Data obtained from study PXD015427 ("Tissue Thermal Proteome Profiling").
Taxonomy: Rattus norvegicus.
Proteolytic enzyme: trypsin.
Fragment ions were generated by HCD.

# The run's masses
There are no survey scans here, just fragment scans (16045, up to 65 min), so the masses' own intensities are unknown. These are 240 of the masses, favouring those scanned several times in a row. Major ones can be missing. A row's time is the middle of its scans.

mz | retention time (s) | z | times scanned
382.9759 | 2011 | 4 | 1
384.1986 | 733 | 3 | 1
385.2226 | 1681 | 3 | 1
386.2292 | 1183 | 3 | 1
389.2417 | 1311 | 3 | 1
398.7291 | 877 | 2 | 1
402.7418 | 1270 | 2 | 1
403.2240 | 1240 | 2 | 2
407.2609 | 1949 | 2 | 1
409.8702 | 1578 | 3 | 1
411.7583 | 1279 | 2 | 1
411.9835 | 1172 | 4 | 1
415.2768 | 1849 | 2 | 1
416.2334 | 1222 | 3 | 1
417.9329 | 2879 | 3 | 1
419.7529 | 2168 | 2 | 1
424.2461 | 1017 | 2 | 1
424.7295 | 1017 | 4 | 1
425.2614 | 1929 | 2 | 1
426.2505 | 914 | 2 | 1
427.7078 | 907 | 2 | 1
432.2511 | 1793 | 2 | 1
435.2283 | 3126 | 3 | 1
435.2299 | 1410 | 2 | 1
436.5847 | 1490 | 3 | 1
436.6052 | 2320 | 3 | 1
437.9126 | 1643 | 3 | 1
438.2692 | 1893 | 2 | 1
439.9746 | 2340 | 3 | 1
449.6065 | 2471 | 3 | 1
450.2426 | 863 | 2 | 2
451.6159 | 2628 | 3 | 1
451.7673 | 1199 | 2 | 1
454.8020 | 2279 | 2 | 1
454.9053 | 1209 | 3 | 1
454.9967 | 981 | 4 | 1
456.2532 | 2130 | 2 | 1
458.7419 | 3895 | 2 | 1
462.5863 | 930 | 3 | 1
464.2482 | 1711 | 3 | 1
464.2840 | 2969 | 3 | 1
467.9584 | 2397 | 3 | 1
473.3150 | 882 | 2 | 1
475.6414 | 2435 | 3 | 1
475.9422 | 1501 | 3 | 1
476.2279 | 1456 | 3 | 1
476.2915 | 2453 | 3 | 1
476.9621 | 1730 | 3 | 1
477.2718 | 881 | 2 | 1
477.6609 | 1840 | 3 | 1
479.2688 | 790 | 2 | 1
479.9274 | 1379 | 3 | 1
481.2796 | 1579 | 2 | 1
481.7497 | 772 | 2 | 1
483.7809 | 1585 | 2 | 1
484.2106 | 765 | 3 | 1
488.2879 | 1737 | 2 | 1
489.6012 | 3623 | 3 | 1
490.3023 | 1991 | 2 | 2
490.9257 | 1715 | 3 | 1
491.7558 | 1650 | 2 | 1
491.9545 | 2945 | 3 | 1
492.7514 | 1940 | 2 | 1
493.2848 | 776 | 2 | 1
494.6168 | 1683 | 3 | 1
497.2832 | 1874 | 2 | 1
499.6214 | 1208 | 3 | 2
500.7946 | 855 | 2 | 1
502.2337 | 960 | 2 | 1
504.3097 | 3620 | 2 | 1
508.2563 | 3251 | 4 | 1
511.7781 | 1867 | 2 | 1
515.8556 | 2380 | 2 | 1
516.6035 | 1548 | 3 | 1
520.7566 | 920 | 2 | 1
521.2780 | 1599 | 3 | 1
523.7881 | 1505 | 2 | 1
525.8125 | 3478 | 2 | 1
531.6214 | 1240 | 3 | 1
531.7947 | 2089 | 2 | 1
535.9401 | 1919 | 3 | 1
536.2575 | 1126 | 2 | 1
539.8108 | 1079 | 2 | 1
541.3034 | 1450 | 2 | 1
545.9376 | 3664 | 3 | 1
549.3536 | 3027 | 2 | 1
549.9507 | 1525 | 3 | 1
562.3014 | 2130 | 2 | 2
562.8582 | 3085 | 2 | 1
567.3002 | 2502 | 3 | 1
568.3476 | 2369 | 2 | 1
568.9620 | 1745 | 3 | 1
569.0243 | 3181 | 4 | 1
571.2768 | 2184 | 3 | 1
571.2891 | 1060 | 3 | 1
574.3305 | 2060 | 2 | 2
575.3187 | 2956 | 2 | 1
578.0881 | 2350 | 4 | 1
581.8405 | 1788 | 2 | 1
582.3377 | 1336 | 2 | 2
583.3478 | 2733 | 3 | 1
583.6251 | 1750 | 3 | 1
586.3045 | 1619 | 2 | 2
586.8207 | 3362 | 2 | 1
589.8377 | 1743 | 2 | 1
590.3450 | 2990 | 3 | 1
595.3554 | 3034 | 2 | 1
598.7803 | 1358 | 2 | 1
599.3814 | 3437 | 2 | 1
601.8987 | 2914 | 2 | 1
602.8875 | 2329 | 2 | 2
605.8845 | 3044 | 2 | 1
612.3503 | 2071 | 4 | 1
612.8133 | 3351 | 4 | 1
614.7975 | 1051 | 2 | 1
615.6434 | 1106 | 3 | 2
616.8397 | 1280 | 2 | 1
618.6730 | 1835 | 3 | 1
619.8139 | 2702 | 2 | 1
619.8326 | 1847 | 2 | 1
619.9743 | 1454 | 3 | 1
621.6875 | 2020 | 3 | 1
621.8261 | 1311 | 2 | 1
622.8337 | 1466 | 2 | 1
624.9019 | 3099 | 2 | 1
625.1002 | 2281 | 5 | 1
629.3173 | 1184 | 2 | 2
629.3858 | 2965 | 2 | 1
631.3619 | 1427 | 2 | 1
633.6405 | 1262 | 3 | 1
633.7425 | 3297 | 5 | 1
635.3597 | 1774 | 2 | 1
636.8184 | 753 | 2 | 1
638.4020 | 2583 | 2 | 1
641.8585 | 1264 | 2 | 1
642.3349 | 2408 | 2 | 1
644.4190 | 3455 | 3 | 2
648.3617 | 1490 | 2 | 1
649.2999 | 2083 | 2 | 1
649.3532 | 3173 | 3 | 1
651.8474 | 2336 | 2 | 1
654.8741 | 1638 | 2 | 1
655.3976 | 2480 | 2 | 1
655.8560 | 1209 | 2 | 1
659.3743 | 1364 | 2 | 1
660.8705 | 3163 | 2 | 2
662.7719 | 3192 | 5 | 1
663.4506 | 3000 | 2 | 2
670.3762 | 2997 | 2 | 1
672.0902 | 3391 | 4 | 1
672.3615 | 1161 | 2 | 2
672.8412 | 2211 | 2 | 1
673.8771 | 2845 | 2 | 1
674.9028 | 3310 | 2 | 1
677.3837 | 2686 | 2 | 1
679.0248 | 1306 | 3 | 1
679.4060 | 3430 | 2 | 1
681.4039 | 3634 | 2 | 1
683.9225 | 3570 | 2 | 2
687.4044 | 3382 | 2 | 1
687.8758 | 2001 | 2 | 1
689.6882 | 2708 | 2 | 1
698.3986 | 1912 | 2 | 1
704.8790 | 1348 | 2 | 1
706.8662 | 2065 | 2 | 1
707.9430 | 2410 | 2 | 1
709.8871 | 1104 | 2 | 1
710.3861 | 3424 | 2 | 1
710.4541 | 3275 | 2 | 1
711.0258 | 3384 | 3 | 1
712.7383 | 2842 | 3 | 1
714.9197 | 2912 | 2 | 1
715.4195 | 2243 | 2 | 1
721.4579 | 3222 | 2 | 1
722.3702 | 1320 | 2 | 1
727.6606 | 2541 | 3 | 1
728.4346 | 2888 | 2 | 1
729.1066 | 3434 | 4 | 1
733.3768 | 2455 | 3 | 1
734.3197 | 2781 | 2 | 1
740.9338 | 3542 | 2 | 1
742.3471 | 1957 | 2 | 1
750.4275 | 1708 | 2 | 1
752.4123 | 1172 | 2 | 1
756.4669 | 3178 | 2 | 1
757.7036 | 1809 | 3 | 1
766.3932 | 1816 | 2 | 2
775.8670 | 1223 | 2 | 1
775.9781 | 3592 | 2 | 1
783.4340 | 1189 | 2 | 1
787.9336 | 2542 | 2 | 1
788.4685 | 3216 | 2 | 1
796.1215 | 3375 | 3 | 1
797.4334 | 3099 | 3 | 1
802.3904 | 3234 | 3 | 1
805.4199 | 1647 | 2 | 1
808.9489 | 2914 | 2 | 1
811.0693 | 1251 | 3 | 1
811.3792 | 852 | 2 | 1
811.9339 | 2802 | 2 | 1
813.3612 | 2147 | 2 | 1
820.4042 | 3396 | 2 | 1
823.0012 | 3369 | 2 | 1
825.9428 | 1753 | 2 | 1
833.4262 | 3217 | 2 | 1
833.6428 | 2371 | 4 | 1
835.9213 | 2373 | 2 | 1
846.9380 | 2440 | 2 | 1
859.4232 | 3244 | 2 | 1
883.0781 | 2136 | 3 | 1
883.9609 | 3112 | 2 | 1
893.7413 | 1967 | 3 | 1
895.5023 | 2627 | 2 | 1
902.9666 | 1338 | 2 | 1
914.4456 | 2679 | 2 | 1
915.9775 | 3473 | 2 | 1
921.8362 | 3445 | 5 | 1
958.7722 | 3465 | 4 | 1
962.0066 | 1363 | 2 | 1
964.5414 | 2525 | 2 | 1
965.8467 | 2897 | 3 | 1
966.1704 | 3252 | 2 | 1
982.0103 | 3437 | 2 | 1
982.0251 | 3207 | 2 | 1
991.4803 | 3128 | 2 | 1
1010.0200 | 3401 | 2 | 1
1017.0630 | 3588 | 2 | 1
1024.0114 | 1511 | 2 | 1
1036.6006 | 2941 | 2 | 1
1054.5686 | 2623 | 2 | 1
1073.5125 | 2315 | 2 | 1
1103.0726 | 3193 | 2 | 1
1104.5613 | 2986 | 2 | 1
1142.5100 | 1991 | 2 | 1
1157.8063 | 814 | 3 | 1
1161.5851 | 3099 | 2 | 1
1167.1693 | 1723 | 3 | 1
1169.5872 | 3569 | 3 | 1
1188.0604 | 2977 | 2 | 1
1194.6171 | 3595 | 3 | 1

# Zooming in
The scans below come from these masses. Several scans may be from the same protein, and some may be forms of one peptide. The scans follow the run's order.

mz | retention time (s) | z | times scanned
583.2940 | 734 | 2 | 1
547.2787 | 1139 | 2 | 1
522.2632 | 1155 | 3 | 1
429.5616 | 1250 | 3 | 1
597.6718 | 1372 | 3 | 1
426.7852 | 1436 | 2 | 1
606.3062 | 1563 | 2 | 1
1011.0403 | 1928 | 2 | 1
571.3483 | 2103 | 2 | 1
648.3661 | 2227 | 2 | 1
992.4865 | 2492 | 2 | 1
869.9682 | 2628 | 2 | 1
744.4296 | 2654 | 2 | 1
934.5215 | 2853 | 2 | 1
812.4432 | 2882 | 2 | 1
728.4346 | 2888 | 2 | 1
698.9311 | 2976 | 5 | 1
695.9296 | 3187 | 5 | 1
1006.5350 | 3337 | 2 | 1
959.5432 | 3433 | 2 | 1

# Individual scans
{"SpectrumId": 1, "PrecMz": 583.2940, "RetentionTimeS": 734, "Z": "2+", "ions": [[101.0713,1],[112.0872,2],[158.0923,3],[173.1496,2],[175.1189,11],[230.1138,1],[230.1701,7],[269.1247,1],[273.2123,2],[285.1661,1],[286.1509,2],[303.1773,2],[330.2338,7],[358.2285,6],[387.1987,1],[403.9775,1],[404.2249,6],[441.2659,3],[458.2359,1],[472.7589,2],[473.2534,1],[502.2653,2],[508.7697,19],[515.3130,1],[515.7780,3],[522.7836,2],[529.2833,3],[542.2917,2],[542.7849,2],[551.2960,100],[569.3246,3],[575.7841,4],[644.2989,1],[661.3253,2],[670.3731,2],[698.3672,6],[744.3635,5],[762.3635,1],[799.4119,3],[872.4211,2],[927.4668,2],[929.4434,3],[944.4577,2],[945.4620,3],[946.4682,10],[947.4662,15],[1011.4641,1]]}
Candidate: [TMT6plex]-QM[Oxidation]QETQR (99%)
Annotated peaks: precursor-CH4SO++ at 551.2960, y1 at 175.1189, tag ion at 230.1701, a1 at 330.2338, b1 at 358.2285, y3 at 404.2249, b4-CH4SO at 698.3672, y6-CH4SO at 744.3635, y1-NH3 at 158.0923, b5-CH4SO at 799.4119, b2-CH4SO at 441.2659, b3-CH4SO at 569.3246, y2-NH3 at 286.1509, y5 at 661.3253, Imm-R-NH3 at 112.0872, b6-CH4SO at 927.4668, y2 at 303.1773, y3-NH3 at 387.1987, Imm-Q at 101.0713, y5-NH3 at 644.2989, b4 at 762.3635, y2-H2O at 285.1661

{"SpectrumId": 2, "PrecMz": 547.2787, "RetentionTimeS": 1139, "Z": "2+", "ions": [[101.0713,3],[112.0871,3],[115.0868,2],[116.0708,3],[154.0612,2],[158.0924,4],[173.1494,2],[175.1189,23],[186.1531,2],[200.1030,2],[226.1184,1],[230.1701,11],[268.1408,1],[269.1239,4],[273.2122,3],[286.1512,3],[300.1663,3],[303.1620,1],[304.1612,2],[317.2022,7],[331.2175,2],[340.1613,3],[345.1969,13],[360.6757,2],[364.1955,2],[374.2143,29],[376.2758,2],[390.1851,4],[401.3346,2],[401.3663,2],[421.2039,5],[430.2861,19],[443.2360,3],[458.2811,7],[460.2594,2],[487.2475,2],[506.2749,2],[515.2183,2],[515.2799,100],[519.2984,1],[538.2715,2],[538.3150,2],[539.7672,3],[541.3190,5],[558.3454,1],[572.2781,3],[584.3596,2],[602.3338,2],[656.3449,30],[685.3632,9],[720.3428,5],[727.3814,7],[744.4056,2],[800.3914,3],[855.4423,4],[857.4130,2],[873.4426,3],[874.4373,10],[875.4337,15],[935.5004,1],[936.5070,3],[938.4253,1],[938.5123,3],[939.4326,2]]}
Candidate: [TMT6plex]-DIM[Oxidation]DAQR (95%)
Annotated peaks: precursor-CH4SO++ at 515.2799, b4-CH4SO at 656.3449, y3 at 374.2143, y1 at 175.1189, a2 at 430.2861, b1 at 345.1969, tag ion at 230.1701, y6-CH4SO at 685.3632, b2 at 458.2811, a1 at 317.2022, b5-CH4SO at 727.3814, b4 at 720.3428, b3-CH4SO at 541.3190, y1-NH3 at 158.0924, b6-CH4SO at 855.4423, Imm-R-NH3 at 112.0871, y5-CH4SO at 572.2781, y2-NH3 at 286.1512, Imm-Q at 101.0713, precursor-H2O++ at 538.2715

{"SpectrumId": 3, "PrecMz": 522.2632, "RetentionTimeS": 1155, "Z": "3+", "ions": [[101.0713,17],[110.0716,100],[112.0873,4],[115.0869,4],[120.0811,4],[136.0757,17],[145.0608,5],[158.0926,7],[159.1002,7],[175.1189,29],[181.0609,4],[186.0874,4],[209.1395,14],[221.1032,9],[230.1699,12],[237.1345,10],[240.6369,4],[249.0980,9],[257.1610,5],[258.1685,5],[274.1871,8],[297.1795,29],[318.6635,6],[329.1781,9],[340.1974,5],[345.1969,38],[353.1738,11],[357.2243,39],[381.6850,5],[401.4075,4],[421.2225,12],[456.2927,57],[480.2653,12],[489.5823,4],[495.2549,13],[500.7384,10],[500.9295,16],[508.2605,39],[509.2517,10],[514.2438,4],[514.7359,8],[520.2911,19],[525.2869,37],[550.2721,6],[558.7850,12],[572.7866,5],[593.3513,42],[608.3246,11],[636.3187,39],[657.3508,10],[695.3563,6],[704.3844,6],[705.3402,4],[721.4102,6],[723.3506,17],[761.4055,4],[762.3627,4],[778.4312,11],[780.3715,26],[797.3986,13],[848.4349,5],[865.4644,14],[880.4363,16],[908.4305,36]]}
Candidate: [TMT6plex]-DYQSGQHVM[Oxidation]VR (99%)
Annotated peaks: Imm-H at 110.0716, y4-CH4SO at 456.2927, y5-CH4SO at 593.3513, y3-CH4SO at 357.2243, b3 at 636.3187, b2 at 508.2605, b1 at 345.1969, b6 at 908.4305, y5-CH4SO++ at 297.1795, y1 at 175.1189, b5 at 780.3715, y4 at 520.2911, Imm-Q at 101.0713, Imm-Y at 136.0757, b4 at 723.3506, a6 at 880.4363, precursor-CH4SO+++ at 500.9295, y8-CH4SO at 865.4644, HV-CO internal at 209.1395, a2 at 480.2653, y3 at 421.2225, tag ion at 230.1699, y7-CH4SO at 778.4312, a3 at 608.3246, y5 at 657.3508, HV internal at 237.1345, y5++ at 329.1781, b7-NH3++ at 514.7359, y2 at 274.1871, y1-NH3 at 158.0926, y6-CH4SO at 721.4102, a4 at 695.3563, SG internal at 145.0608, y2-NH3 at 257.1610, b8++ at 572.7866, Imm-R-NH3 at 112.0873, b4-H2O at 705.3402, b7-H2O++ at 514.2438, b5-H2O at 762.3627, GQ internal at 186.0874

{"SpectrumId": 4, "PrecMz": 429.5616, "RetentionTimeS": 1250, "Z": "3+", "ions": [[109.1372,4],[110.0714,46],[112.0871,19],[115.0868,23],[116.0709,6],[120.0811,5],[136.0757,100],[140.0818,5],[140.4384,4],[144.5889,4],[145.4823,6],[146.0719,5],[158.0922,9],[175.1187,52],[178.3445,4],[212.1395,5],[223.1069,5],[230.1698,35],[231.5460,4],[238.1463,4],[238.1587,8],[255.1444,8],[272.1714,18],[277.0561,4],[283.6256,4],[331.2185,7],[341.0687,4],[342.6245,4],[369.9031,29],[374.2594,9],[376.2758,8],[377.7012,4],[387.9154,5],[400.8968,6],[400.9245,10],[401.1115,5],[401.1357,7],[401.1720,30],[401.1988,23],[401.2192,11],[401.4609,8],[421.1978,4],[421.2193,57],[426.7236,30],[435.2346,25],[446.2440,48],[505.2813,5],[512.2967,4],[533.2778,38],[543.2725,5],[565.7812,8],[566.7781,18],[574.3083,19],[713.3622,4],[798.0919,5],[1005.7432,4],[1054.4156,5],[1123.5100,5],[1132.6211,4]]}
Candidate: [TMT6plex]-TDSYRYPR (99%)
Annotated peaks: Imm-Y at 136.0757, y6++ at 421.2193, y1 at 175.1187, b2 at 446.2440, b3 at 533.2778, tag ion at 230.1698, b5++ at 426.7236, y3 at 435.2346, Imm-R-NH3 at 112.0871, y4-NH3 at 574.3083, y2 at 272.1714, y1-NH3 at 158.0922, y2-NH3 at 255.1444, b1 at 331.2185, a3 at 505.2813, y5++ at 377.7012

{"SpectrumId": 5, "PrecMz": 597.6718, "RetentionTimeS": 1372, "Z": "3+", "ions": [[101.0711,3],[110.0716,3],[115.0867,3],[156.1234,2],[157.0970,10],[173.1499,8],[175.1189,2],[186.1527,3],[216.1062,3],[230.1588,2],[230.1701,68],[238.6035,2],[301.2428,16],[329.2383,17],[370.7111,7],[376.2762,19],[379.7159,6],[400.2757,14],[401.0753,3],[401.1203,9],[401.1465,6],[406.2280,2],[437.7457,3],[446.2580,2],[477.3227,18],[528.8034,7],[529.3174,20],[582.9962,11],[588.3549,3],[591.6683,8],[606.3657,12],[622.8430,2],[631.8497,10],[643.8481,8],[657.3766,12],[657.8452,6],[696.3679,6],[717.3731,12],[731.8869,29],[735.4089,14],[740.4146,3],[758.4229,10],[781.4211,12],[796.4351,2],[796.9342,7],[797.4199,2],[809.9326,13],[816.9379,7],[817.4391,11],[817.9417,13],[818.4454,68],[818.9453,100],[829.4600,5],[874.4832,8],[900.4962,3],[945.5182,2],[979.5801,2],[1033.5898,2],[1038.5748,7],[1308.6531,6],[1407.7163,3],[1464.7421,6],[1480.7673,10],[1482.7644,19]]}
Candidate: [TMT6plex]-VAEQTAAREETK[TMT6plex] (99%)
Annotated peaks: tag ion at 230.1701, y11++ at 731.8869, b3 at 529.3174, y1 at 376.2762, y2 at 477.3227, b1 at 329.2383, a1 at 301.2428, b2 at 400.2757, y4 at 735.4089, b4 at 657.3766, y3 at 606.3657, y9++ at 631.8497, b5 at 758.4229, y5-NH3 at 874.4832, precursor-H2O+++ at 591.6683, b8++ at 528.8034, b10++ at 657.8452, y10++ at 696.3679, b6 at 829.4600, y5-NH3++ at 437.7457, b5-H2O at 740.4146, b7 at 900.4962, Imm-Q at 101.0711, y3-H2O at 588.3549, y2-H2O++ at 230.1588, y7 at 1033.5898, y5++ at 446.2580, y9-H2O++ at 622.8430, y6-NH3 at 945.5182

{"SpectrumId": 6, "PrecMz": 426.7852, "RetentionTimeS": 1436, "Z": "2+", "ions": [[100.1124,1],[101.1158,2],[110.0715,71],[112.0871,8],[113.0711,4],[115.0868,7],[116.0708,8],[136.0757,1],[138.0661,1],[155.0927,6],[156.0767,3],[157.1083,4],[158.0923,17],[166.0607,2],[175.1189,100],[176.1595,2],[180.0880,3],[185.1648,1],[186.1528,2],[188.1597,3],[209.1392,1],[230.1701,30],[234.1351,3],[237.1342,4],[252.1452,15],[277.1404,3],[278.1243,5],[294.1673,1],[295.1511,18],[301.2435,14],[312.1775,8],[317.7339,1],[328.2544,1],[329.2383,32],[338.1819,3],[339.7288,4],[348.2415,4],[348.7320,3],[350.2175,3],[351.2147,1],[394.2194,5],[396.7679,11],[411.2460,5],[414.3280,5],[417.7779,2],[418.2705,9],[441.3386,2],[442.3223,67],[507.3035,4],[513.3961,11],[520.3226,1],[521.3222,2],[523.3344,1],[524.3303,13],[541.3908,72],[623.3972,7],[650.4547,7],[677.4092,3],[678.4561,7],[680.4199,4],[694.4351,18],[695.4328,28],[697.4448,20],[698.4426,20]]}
Candidate: no peptide assigned

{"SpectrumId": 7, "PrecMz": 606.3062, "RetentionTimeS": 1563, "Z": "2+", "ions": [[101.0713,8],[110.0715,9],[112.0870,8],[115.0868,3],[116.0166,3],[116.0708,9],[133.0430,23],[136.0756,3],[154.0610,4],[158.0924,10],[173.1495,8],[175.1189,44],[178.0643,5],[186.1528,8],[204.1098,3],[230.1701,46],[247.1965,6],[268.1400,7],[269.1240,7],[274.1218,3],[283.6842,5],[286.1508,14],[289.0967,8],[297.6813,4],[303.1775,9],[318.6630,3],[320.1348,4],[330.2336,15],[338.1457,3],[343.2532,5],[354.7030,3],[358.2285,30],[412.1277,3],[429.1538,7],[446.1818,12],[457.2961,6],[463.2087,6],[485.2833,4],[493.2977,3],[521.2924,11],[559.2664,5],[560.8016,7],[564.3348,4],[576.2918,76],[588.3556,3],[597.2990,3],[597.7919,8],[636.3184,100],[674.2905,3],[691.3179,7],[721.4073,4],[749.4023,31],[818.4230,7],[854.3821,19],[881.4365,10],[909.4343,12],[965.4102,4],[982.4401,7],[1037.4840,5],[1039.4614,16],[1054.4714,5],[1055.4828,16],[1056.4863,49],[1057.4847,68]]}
Candidate: [TMT6plex]-QYDLC[Carbamidomethyl]QR (99%)
Annotated peaks: b3 at 636.3184, y4 at 576.2918, tag ion at 230.1701, y1 at 175.1189, b4 at 749.4023, b1 at 358.2285, Imm-C(cam) at 133.0430, y6 at 854.3821, a1 at 330.2336, y2-NH3 at 286.1508, b5 at 909.4343, y3-NH3 at 446.1818, b2 at 521.2924, y1-NH3 at 158.0924, a5 at 881.4365, y2 at 303.1775, C[Carbamidomethyl]Q internal at 289.0967, Imm-Q at 101.0713, precursor-NH3++ at 597.7919, Imm-R-NH3 at 112.0870, y5 at 691.3179, y3 at 463.2087, y4-NH3 at 559.2664, b6 at 1037.4840, a4 at 721.4073, LC[Carbamidomethyl] internal at 274.1218, Imm-Y at 136.0756, a2 at 493.2977, y5-NH3 at 674.2905, precursor-H2O++ at 597.2990

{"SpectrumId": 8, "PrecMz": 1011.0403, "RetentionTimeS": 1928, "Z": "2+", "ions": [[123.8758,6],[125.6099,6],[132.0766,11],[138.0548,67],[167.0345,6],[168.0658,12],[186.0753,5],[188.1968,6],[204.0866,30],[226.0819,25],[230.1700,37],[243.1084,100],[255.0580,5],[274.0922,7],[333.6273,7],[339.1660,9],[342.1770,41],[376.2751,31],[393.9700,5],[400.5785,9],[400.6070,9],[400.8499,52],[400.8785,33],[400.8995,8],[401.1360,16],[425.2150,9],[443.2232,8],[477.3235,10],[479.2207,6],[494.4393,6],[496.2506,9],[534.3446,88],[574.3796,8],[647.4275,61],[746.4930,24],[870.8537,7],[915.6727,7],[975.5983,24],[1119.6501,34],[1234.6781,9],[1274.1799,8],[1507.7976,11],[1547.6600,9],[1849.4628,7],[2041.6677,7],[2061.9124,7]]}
Candidate: NQVTATTADGSTQVIGTK[TMT6plex] (99%)
Annotated peaks: b2 at 243.1084, y3 at 534.3446, y4 at 647.4275, b3 at 342.1770, tag ion at 230.1700, y9 at 1119.6501, y1 at 376.2751, b2-NH3 at 226.0819, y5 at 746.4930, y7 at 975.5983, y13 at 1507.7976, y2 at 477.3235, y10 at 1234.6781, b4-H2O at 425.2150, b5-H2O at 496.2506, b4 at 443.2232

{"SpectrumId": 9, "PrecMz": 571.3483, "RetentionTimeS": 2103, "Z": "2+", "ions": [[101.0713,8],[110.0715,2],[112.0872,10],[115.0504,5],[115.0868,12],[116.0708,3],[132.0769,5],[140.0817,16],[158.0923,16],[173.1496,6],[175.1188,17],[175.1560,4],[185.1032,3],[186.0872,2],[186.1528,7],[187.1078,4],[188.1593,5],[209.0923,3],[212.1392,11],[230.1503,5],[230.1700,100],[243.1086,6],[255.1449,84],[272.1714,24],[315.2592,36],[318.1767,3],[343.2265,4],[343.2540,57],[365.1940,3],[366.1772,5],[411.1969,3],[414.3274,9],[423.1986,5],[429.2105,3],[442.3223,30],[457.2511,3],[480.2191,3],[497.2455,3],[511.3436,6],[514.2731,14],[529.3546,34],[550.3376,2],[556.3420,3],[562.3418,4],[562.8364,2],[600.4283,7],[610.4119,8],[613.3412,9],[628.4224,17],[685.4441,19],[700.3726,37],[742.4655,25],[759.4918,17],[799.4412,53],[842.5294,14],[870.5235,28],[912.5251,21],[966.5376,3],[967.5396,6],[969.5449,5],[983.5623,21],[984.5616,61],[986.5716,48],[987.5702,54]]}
Candidate: [TMT6plex]-LVSVGGQPR (99%)
Annotated peaks: tag ion at 230.1700, y2-NH3 at 255.1449, b1 at 343.2540, y8 at 799.4412, y7 at 700.3726, a1 at 315.2592, b3 at 529.3546, b2 at 442.3223, b7 at 870.5235, b6 at 742.4655, y2 at 272.1714, b5 at 685.4441, b4 at 628.4224, y1 at 175.1188, y1-NH3 at 158.0923, y5 at 514.2731, a7 at 842.5294, Imm-R-NH3 at 112.0872, a2 at 414.3274, y6 at 613.3412, Imm-Q at 101.0713, b4-H2O at 610.4119, a4 at 600.4283, GGQ internal at 243.1086, b3-H2O at 511.3436, GG internal at 115.0504, precursor-H2O++ at 562.3418, VS internal at 187.1078, y5-NH3 at 497.2455, y4 at 457.2511, precursor-NH3++ at 562.8364, GQ internal at 186.0872

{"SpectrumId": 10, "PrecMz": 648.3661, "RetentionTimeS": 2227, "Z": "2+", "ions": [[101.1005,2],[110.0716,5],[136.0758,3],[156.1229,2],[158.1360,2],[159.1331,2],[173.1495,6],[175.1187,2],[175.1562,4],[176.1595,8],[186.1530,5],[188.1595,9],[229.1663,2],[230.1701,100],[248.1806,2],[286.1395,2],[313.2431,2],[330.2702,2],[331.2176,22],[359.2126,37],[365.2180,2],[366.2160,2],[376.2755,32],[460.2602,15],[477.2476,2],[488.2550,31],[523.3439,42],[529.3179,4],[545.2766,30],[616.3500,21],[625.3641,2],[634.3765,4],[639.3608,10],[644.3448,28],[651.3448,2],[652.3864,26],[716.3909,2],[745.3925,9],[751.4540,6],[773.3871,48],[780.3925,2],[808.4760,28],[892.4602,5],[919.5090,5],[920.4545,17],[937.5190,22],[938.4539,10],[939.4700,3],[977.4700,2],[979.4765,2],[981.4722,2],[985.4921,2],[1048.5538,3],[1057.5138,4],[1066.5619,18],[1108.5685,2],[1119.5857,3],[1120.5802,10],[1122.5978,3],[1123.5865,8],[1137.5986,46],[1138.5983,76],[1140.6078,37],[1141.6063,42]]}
Candidate: [TMT6plex]-EEGVEFK[TMT6plex] (99%)
Annotated peaks: tag ion at 230.1701, b5 at 773.3871, y2 at 523.3439, b1 at 359.2126, y1 at 376.2755, b2 at 488.2550, b3 at 545.2766, y5 at 808.4760, b4 at 644.3448, y3 at 652.3864, y6 at 937.5190, a1 at 331.2176, a4 at 616.3500, b6 at 920.4545, a2 at 460.2602, precursor-H2O++ at 639.3608, a5 at 745.3925, y4 at 751.4540, a6 at 892.4602, y6-H2O at 919.5090, y3-H2O at 634.3765, EGV internal at 286.1395

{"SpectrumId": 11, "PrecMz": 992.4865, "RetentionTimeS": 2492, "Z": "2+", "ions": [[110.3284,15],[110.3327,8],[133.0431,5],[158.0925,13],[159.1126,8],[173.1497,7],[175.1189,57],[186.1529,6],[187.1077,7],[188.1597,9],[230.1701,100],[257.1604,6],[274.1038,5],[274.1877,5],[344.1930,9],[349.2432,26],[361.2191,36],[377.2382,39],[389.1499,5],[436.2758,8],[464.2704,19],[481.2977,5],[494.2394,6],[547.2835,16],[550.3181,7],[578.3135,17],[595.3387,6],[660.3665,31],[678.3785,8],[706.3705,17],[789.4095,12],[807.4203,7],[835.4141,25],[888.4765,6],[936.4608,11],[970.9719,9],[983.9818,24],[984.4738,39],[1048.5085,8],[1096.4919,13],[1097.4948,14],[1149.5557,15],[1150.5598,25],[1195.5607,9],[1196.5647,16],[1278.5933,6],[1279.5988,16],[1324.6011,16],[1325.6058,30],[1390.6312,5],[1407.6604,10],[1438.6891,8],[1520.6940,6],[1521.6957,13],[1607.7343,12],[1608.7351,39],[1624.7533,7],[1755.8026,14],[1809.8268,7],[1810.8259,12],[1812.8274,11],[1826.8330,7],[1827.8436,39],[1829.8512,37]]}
Candidate: [TMT6plex]-FSNQETC[Carbamidomethyl]VEIGESVR (99%)
Annotated peaks: tag ion at 230.1701, y1 at 175.1189, b1 at 377.2382, y3 at 361.2191, y6 at 660.3665, a1 at 349.2432, b5 at 835.4141, b2 at 464.2704, b3 at 578.3135, b4 at 706.3705, y5 at 547.2835, b9 at 1324.6011, y10 at 1149.5557, b7 iso1 at 1097.4948, b7 at 1096.4919, y1-NH3 at 158.0925, y14 at 1607.7343, y7 at 789.4095, b6 at 936.4608, b8 at 1195.5607, y3-NH3 at 344.1930, a4 at 678.3785, a2 at 436.2758, y9 at 1048.5085, SV-CO internal at 159.1126, a3 at 550.3181, a5 at 807.4203, SV internal at 187.1077, y11 at 1278.5933, y8 at 888.4765, y2-NH3 at 257.1604, y13 at 1520.6940, y2 at 274.1877, C[Carbamidomethyl]VE internal at 389.1499, Imm-C(cam) at 133.0431, GES internal at 274.1038

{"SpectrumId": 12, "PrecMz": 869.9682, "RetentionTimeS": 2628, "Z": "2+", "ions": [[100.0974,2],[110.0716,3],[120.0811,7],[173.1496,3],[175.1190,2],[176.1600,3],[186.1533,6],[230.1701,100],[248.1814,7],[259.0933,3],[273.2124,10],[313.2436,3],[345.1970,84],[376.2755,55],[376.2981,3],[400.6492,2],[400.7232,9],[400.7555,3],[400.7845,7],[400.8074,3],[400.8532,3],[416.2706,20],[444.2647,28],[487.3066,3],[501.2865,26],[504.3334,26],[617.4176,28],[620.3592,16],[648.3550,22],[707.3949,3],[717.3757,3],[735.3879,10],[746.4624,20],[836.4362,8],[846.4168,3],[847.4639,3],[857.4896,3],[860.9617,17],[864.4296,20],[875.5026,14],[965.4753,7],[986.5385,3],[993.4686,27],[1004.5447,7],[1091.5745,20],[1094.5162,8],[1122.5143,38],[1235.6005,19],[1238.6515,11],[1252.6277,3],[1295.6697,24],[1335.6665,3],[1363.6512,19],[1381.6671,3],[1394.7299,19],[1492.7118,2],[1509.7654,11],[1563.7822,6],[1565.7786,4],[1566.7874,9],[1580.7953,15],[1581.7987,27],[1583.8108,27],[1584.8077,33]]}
Candidate: [TMT6plex]-DVGFSEEELQK[TMT6plex] (99%)
Annotated peaks: tag ion at 230.1701, b1 at 345.1970, y1 at 376.2755, b8 at 1122.5143, b2 at 444.2647, y3 at 617.4176, b7 at 993.4686, y2 at 504.3334, b3 at 501.2865, y9 at 1295.6697, b4 at 648.3550, y4 at 746.4624, a2 at 416.2706, y7 at 1091.5745, b6 at 864.4296, b9 at 1235.6005, y10 at 1394.7299, b10 at 1363.6512, precursor-H2O++ at 860.9617, a4 at 620.3592, y5 at 875.5026, y8 at 1238.6515, b5 at 735.3879, a6 at 836.4362, a8 at 1094.5162, y6 at 1004.5447, a7 at 965.4753, Imm-F at 120.0811, y2-NH3 at 487.3066, a10 at 1335.6665, b5-H2O at 717.3757, EE internal at 259.0933, a5 at 707.3949, y6-H2O at 986.5385, y5-H2O at 857.4896, b6-H2O at 846.4168

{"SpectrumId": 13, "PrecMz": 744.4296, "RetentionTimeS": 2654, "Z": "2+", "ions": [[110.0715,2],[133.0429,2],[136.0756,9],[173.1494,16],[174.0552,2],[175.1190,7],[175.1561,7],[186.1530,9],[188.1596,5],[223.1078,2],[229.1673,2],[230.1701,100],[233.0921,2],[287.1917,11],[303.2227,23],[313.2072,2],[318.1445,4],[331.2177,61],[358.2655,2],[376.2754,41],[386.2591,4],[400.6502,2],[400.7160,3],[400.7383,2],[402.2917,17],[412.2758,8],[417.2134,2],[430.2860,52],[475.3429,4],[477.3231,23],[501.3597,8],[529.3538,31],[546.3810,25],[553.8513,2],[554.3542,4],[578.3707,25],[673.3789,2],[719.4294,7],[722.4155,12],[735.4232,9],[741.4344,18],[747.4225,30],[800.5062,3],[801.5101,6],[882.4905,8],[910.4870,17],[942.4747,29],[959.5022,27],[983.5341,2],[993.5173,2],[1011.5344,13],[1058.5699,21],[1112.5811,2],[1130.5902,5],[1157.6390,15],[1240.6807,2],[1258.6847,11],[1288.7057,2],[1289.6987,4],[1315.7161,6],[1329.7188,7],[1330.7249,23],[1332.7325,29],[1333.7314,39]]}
Candidate: [TMT6plex]-TVVW[Dioxidation]YTTK[TMT6plex] (90%)
Annotated peaks: tag ion at 230.1701, b1 at 331.2177, b2 at 430.2860, y1 at 376.2754, b3 at 529.3538, b4 at 747.4225, y5-NH3 at 942.4747, y5 at 959.5022, y3 at 578.3707, y2 at 477.3231, a1 at 303.2227, y6 at 1058.5699, y4 at 741.4344, a2 at 402.2917, b5 at 910.4870, y7 at 1157.6390, b6 at 1011.5344, Imm-Y at 136.0756, precursor-H2O++ at 735.4232, a5 at 882.4905, b2-H2O at 412.2758, a3 at 501.3597, a4 at 719.4294, VW[Dioxidation] internal at 318.1445, b6-H2O at 993.5173, VVW[Dioxidation] internal at 417.2134, b7 at 1112.5811, y1-H2O at 358.2655, a6 at 983.5341

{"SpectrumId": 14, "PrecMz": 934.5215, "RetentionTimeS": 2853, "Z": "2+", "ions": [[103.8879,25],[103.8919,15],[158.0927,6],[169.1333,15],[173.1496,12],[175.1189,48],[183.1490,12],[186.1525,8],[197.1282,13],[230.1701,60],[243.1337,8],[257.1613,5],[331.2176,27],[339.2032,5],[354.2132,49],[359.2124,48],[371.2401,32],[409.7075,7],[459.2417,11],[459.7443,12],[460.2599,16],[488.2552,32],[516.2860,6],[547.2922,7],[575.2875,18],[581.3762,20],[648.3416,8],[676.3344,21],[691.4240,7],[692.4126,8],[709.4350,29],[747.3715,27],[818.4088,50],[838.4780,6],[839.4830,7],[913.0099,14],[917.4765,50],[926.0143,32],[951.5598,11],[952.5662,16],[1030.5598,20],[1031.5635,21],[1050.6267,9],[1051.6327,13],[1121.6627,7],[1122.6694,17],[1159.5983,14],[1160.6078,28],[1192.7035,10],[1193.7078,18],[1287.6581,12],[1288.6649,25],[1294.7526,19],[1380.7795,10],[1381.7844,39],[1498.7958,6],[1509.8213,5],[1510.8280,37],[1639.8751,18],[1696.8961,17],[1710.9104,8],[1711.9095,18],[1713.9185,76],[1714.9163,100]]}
Candidate: [TMT6plex]-EESTAAVLEQPIPVR (99%)
Annotated peaks: tag ion at 230.1701, b6 at 818.4088, b7 at 917.4765, y3-NH3 at 354.2132, b1 at 359.2124, y1 at 175.1189, b2 at 488.2552, precursor-NH3++ at 926.0143, y3 at 371.2401, y6 at 709.4350, b5 at 747.3715, a1 at 331.2176, b4 at 676.3344, b8 iso1 at 1031.5635, y5 at 581.3762, b8 at 1030.5598, b3 at 575.2875, a2 at 460.2599, PV-CO internal at 169.1333, b9 at 1159.5983, PV internal at 197.1282, b10 at 1287.6581, y8 at 951.5598, y13 at 1380.7795, y11 at 1192.7035, y9 at 1050.6267, a4 at 648.3416, y6-NH3 at 692.4126, LE internal at 243.1337, a3 at 547.2922, y10 at 1121.6627, y1-NH3 at 158.0927, y7 at 838.4780, y2-NH3 at 257.1613, y14 at 1509.8213, QPI internal at 339.2032

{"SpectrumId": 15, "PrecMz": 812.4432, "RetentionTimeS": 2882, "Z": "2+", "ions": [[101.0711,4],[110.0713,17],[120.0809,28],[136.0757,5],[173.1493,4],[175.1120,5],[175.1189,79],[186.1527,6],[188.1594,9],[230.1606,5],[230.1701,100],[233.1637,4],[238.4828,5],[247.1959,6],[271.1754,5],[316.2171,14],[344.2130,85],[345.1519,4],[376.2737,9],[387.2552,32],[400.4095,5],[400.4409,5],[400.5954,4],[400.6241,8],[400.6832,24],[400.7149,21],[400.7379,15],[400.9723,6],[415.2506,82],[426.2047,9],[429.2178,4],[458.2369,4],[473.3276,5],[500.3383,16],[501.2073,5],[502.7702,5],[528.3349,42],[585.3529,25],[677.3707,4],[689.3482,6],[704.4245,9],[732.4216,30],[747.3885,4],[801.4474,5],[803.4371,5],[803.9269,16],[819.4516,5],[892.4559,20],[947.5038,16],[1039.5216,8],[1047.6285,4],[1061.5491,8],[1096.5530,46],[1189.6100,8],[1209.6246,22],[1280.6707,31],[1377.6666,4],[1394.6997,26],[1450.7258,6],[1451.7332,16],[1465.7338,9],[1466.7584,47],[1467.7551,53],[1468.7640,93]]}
Candidate: [TMT6plex]-NAIGFSQGGQFLR (99%)
Annotated peaks: tag ion at 230.1701, b1 at 344.2130, b2 at 415.2506, y1 at 175.1189, y10 at 1096.5530, b3 at 528.3349, a2 at 387.2552, y12 at 1280.6707, b5 at 732.4216, Imm-F at 120.0809, b4 at 585.3529, y11 at 1209.6246, y8 at 892.4559, precursor-NH3++ at 803.9269, b7 at 947.5038, a3 at 500.3383, a1 at 316.2171, a5 at 704.4245, b9 at 1061.5491, b10 at 1189.6100, y9 at 1039.5216, b6 at 819.4516, b6-H2O at 801.4474, precursor-H2O++ at 803.4371, y2-NH3 at 271.1754, Imm-Q at 101.0711, y6 at 677.3707

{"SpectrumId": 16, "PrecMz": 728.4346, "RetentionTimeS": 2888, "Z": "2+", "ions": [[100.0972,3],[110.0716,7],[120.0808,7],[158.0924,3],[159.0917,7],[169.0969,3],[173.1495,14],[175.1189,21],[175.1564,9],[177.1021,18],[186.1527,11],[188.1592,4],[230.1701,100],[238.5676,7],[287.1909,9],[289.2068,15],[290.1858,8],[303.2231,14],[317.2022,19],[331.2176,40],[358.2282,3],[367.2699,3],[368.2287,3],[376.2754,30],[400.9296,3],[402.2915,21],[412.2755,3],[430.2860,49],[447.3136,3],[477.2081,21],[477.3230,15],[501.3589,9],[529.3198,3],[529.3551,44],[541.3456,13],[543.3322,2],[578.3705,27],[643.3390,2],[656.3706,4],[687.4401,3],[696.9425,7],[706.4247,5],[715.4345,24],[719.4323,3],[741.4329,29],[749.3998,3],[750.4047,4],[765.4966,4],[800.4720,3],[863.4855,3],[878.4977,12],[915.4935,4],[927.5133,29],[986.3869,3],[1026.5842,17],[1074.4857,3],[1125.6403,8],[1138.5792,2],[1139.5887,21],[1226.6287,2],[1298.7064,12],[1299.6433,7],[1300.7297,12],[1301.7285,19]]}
Against scan 13, this peptide measures about 31.99 Da lighter. Shared peaks include that scan's b1, b2, b3, y1, y2, y3 and y4. Moved by the same mass: that scan's b4 to 715.4345, b5 to 878.4977, y5 to 927.5133, y6 to 1026.5842, y7 to 1125.6403.
Candidate: [TMT6plex]-TVVWYTTK[TMT6plex] (99%)
Annotated peaks: tag ion at 230.1701, b2 at 430.2860, b3 at 529.3551, b1 at 331.2176, y1 at 376.2754, y5 at 927.5133, y4 at 741.4329, y3 at 578.3705, b4 at 715.4345, a2 at 402.2915, y6 at 1026.5842, y2 at 477.3230, a1 at 303.2231, b5 at 878.4977, a3 at 501.3589, y7 at 1125.6403, Imm-W at 159.0917, a4 at 687.4401, precursor-H2O++ at 719.4323, b2-H2O at 412.2755

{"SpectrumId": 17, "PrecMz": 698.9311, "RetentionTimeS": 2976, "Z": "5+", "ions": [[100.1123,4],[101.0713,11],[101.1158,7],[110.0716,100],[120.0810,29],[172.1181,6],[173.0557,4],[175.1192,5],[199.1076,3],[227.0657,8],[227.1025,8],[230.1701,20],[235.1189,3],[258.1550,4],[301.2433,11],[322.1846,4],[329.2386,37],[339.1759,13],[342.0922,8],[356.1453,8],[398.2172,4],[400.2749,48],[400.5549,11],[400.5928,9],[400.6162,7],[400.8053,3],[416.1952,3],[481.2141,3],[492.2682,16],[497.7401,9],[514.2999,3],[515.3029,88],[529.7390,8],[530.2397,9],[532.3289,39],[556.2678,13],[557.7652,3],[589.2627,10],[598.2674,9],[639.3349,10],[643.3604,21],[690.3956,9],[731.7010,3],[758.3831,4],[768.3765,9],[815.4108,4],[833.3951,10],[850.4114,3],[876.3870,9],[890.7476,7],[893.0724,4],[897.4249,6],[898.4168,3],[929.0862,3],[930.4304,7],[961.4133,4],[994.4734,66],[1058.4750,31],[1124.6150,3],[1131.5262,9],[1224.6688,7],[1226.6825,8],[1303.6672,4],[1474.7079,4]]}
Candidate: [TMT6plex]-VADQDGDSM[Oxidation]ATREELTAFLHPEEFPHM[Oxidation]R (90%)
Annotated peaks: Imm-H at 110.0716, b3 at 515.3029, y8-CH4SO at 994.4734, b2 at 400.2749, b1 at 329.2386, y8 at 1058.4750, Imm-F at 120.0810, b4 at 643.3604, tag ion at 230.1701, y4-CH4SO at 492.2682, y4 at 556.2678, a1 at 301.2433, Imm-Q at 101.0713, y5-CH4SO at 639.3349, y9-H2O++ at 589.2627, y9++ at 598.2674, y6-CH4SO at 768.3765, y9-CH4SO at 1131.5262, y8-CH4SO++ at 497.7401, y8++ iso1 at 530.2397, PEE internal at 356.1453, PE internal at 227.1025, y8++ at 529.7390, b7 at 930.4304, y7-CH4SO at 897.4249, y1 at 175.1192, y7 at 961.4133, b6 at 815.4108, y2-CH4SO at 258.1550, FLH internal at 398.2172, b5 at 758.3831, DG internal at 173.0557, PE-CO internal at 199.1076, y5+++ at 235.1189, y7++ at 481.2141

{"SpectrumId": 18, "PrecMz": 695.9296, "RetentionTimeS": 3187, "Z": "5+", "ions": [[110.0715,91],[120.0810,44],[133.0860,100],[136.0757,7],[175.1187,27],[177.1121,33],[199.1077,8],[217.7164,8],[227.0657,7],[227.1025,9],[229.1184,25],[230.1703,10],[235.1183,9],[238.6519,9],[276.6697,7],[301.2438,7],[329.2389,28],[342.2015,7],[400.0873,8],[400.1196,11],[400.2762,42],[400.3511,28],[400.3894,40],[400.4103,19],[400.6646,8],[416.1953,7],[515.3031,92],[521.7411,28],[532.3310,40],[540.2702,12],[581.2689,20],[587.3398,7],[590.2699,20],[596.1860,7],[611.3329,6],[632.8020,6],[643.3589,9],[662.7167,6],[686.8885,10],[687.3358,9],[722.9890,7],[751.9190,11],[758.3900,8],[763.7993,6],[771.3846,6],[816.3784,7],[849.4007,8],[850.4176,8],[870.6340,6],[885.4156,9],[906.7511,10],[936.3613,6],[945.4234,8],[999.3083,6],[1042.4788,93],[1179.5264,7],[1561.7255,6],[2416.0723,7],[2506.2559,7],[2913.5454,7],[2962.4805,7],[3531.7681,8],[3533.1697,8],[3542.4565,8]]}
Candidate: [TMT6plex]-VADQDGDSM[Oxidation]ATREELTAFLHPEEFPHMR with an M+1 precursor (70%); or [TMT6plex]-VADQDGDSM[Oxidation]ATR[Deamidated]EELTAFLHPEEFPHMR (10%); or something unlisted (20%)
The extra dalton could be deamidation or an isotope peak.
Annotated peaks for the leading candidate: y8 at 1042.4788, b3 at 515.3031, Imm-H at 110.0715, Imm-F at 120.0810, b2 at 400.2762, y8++ at 521.7411, b1 at 329.2389, y1 at 175.1187, y9++ at 590.2699, y9-H2O++ at 581.2689, y4 at 540.2702, tag ion at 230.1703, y5 at 687.3358, HP internal at 235.1183, PE internal at 227.1025, b4 at 643.3589, b5 at 758.3900, PE-CO internal at 199.1077, y7 at 945.4234, y9 at 1179.5264, y6 at 816.3784, a1 at 301.2438

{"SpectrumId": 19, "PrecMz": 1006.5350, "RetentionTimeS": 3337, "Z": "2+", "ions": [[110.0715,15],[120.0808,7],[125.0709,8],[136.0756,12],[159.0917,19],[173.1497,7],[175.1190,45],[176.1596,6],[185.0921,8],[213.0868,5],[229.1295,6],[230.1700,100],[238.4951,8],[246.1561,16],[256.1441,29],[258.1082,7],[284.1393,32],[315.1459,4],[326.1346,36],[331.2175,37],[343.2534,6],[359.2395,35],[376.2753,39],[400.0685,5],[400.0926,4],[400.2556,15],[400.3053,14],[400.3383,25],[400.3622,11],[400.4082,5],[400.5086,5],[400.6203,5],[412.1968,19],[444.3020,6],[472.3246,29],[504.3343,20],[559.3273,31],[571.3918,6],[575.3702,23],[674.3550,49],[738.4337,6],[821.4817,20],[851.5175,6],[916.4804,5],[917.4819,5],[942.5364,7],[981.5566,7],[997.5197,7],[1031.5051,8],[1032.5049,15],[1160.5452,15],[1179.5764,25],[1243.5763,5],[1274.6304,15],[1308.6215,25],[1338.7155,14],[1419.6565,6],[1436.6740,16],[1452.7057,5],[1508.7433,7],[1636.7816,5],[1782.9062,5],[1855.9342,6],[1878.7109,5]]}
Candidate: no confident match

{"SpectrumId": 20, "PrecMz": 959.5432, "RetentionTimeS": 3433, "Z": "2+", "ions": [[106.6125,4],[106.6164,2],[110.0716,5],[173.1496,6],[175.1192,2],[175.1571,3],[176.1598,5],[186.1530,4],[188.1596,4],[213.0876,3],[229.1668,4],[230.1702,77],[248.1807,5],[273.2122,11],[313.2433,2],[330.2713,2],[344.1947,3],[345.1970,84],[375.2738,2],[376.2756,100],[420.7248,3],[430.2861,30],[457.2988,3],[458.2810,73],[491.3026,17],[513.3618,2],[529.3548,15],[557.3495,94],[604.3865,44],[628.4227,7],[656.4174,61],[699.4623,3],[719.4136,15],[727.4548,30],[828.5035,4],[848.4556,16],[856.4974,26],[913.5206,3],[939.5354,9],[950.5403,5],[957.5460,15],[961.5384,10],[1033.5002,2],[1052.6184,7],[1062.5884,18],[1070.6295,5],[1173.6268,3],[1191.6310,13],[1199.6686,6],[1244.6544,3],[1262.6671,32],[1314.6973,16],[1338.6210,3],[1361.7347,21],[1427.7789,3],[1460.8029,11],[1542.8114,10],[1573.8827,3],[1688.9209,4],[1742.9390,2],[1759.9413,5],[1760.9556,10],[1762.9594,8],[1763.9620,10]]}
Candidate: [TMT6plex]-DIVVAETLEDLDK[TMT6plex] (99%)
Annotated peaks: y1 at 376.2756, b3 at 557.3495, b1 at 345.1970, tag ion at 230.1702, b2 at 458.2810, b4 at 656.4174, y3 at 604.3865, y9 at 1262.6671, a2 at 430.2861, b5 at 727.4548, b6 at 856.4974, y10 at 1361.7347, y7 at 1062.5884, y2 at 491.3026, y5 at 848.4556, b10 at 1314.6973, y4 at 719.4136, a3 at 529.3548, b7 at 957.5460, y8 at 1191.6310, y11 at 1460.8029, b12 at 1542.8114, y6 at 961.5384, b7-H2O at 939.5354, a4 at 628.4227, b8-H2O at 1052.6184, b9 at 1199.6686, precursor-H2O++ at 950.5403, b8 at 1070.6295, a6 at 828.5035, y12 at 1573.8827, b11 at 1427.7789, y9-H2O at 1244.6544, a5 at 699.4623, y8-H2O at 1173.6268

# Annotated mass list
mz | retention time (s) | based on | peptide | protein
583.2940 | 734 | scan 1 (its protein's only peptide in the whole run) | [TMT6plex]-QM[Oxidation]QETQR | Tor3a (rests on one peptide)
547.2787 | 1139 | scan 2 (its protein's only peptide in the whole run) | [TMT6plex]-DIM[Oxidation]DAQR | Srpra (rests on one peptide)
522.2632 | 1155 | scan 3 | [TMT6plex]-DYQSGQHVM[Oxidation]VR | Nsf
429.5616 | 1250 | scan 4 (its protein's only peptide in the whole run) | [TMT6plex]-TDSYRYPR | Dpp9 (rests on one peptide)
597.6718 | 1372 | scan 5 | [TMT6plex]-VAEQTAAREETK[TMT6plex] | Exosc10
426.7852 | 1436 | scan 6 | unassigned | -
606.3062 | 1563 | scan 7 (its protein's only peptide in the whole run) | [TMT6plex]-QYDLC[Carbamidomethyl]QR | Dhx58 (rests on one peptide)
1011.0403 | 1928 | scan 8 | NQVTATTADGSTQVIGTK[TMT6plex] | Dld
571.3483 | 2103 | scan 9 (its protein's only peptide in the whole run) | [TMT6plex]-LVSVGGQPR | Naprt (rests on one peptide)
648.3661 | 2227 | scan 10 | [TMT6plex]-EEGVEFK[TMT6plex] | Dld
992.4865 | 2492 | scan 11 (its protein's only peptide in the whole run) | [TMT6plex]-FSNQETC[Carbamidomethyl]VEIGESVR | Prps1 (rests on one peptide)
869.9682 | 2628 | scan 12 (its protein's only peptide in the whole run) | [TMT6plex]-DVGFSEEELQK[TMT6plex] | Rilpl1 (rests on one peptide)
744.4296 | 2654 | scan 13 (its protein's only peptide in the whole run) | [TMT6plex]-TVVW[Dioxidation]YTTK[TMT6plex] | Fuca1 (rests on one peptide)
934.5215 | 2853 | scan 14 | [TMT6plex]-EESTAAVLEQPIPVR | Exosc10
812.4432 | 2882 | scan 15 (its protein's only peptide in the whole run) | [TMT6plex]-NAIGFSQGGQFLR | Ppt1 (rests on one peptide)
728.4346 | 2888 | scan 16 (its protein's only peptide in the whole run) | [TMT6plex]-TVVWYTTK[TMT6plex] | Fuca1 (rests on one peptide)
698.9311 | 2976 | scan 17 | [TMT6plex]-VADQDGDSM[Oxidation]ATREELTAFLHPEEFPHM[Oxidation]R | Rcn3
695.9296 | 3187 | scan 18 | [TMT6plex]-VADQDGDSM[Oxidation]ATREELTAFLHPEEFPHMR with an M+1 precursor (uncertain) | Rcn3, if the peptide is right
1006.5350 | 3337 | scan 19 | unassigned | -
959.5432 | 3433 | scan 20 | [TMT6plex]-DIVVAETLEDLDK[TMT6plex] | Rcn3

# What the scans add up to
- Scans 5 and 14: 2 peptides of Exosome complex component 10 (Exosc10, D4A1X2). These scans cover residues 742-768 of its 885 residues.
- Scans 8 and 10: 2 peptides of Dihydrolipoyl dehydrogenase, mitochondrial (Dld, Q6P6R2). These scans cover residues 160-177 and 411-417 of its 509 residues.
- Scans 17 and 20: 2 peptides of Reticulocalbin-3 (Rcn3, I6L9G5). These scans cover residues 174-214 of its 328 residues. Scan 18 may belong here too.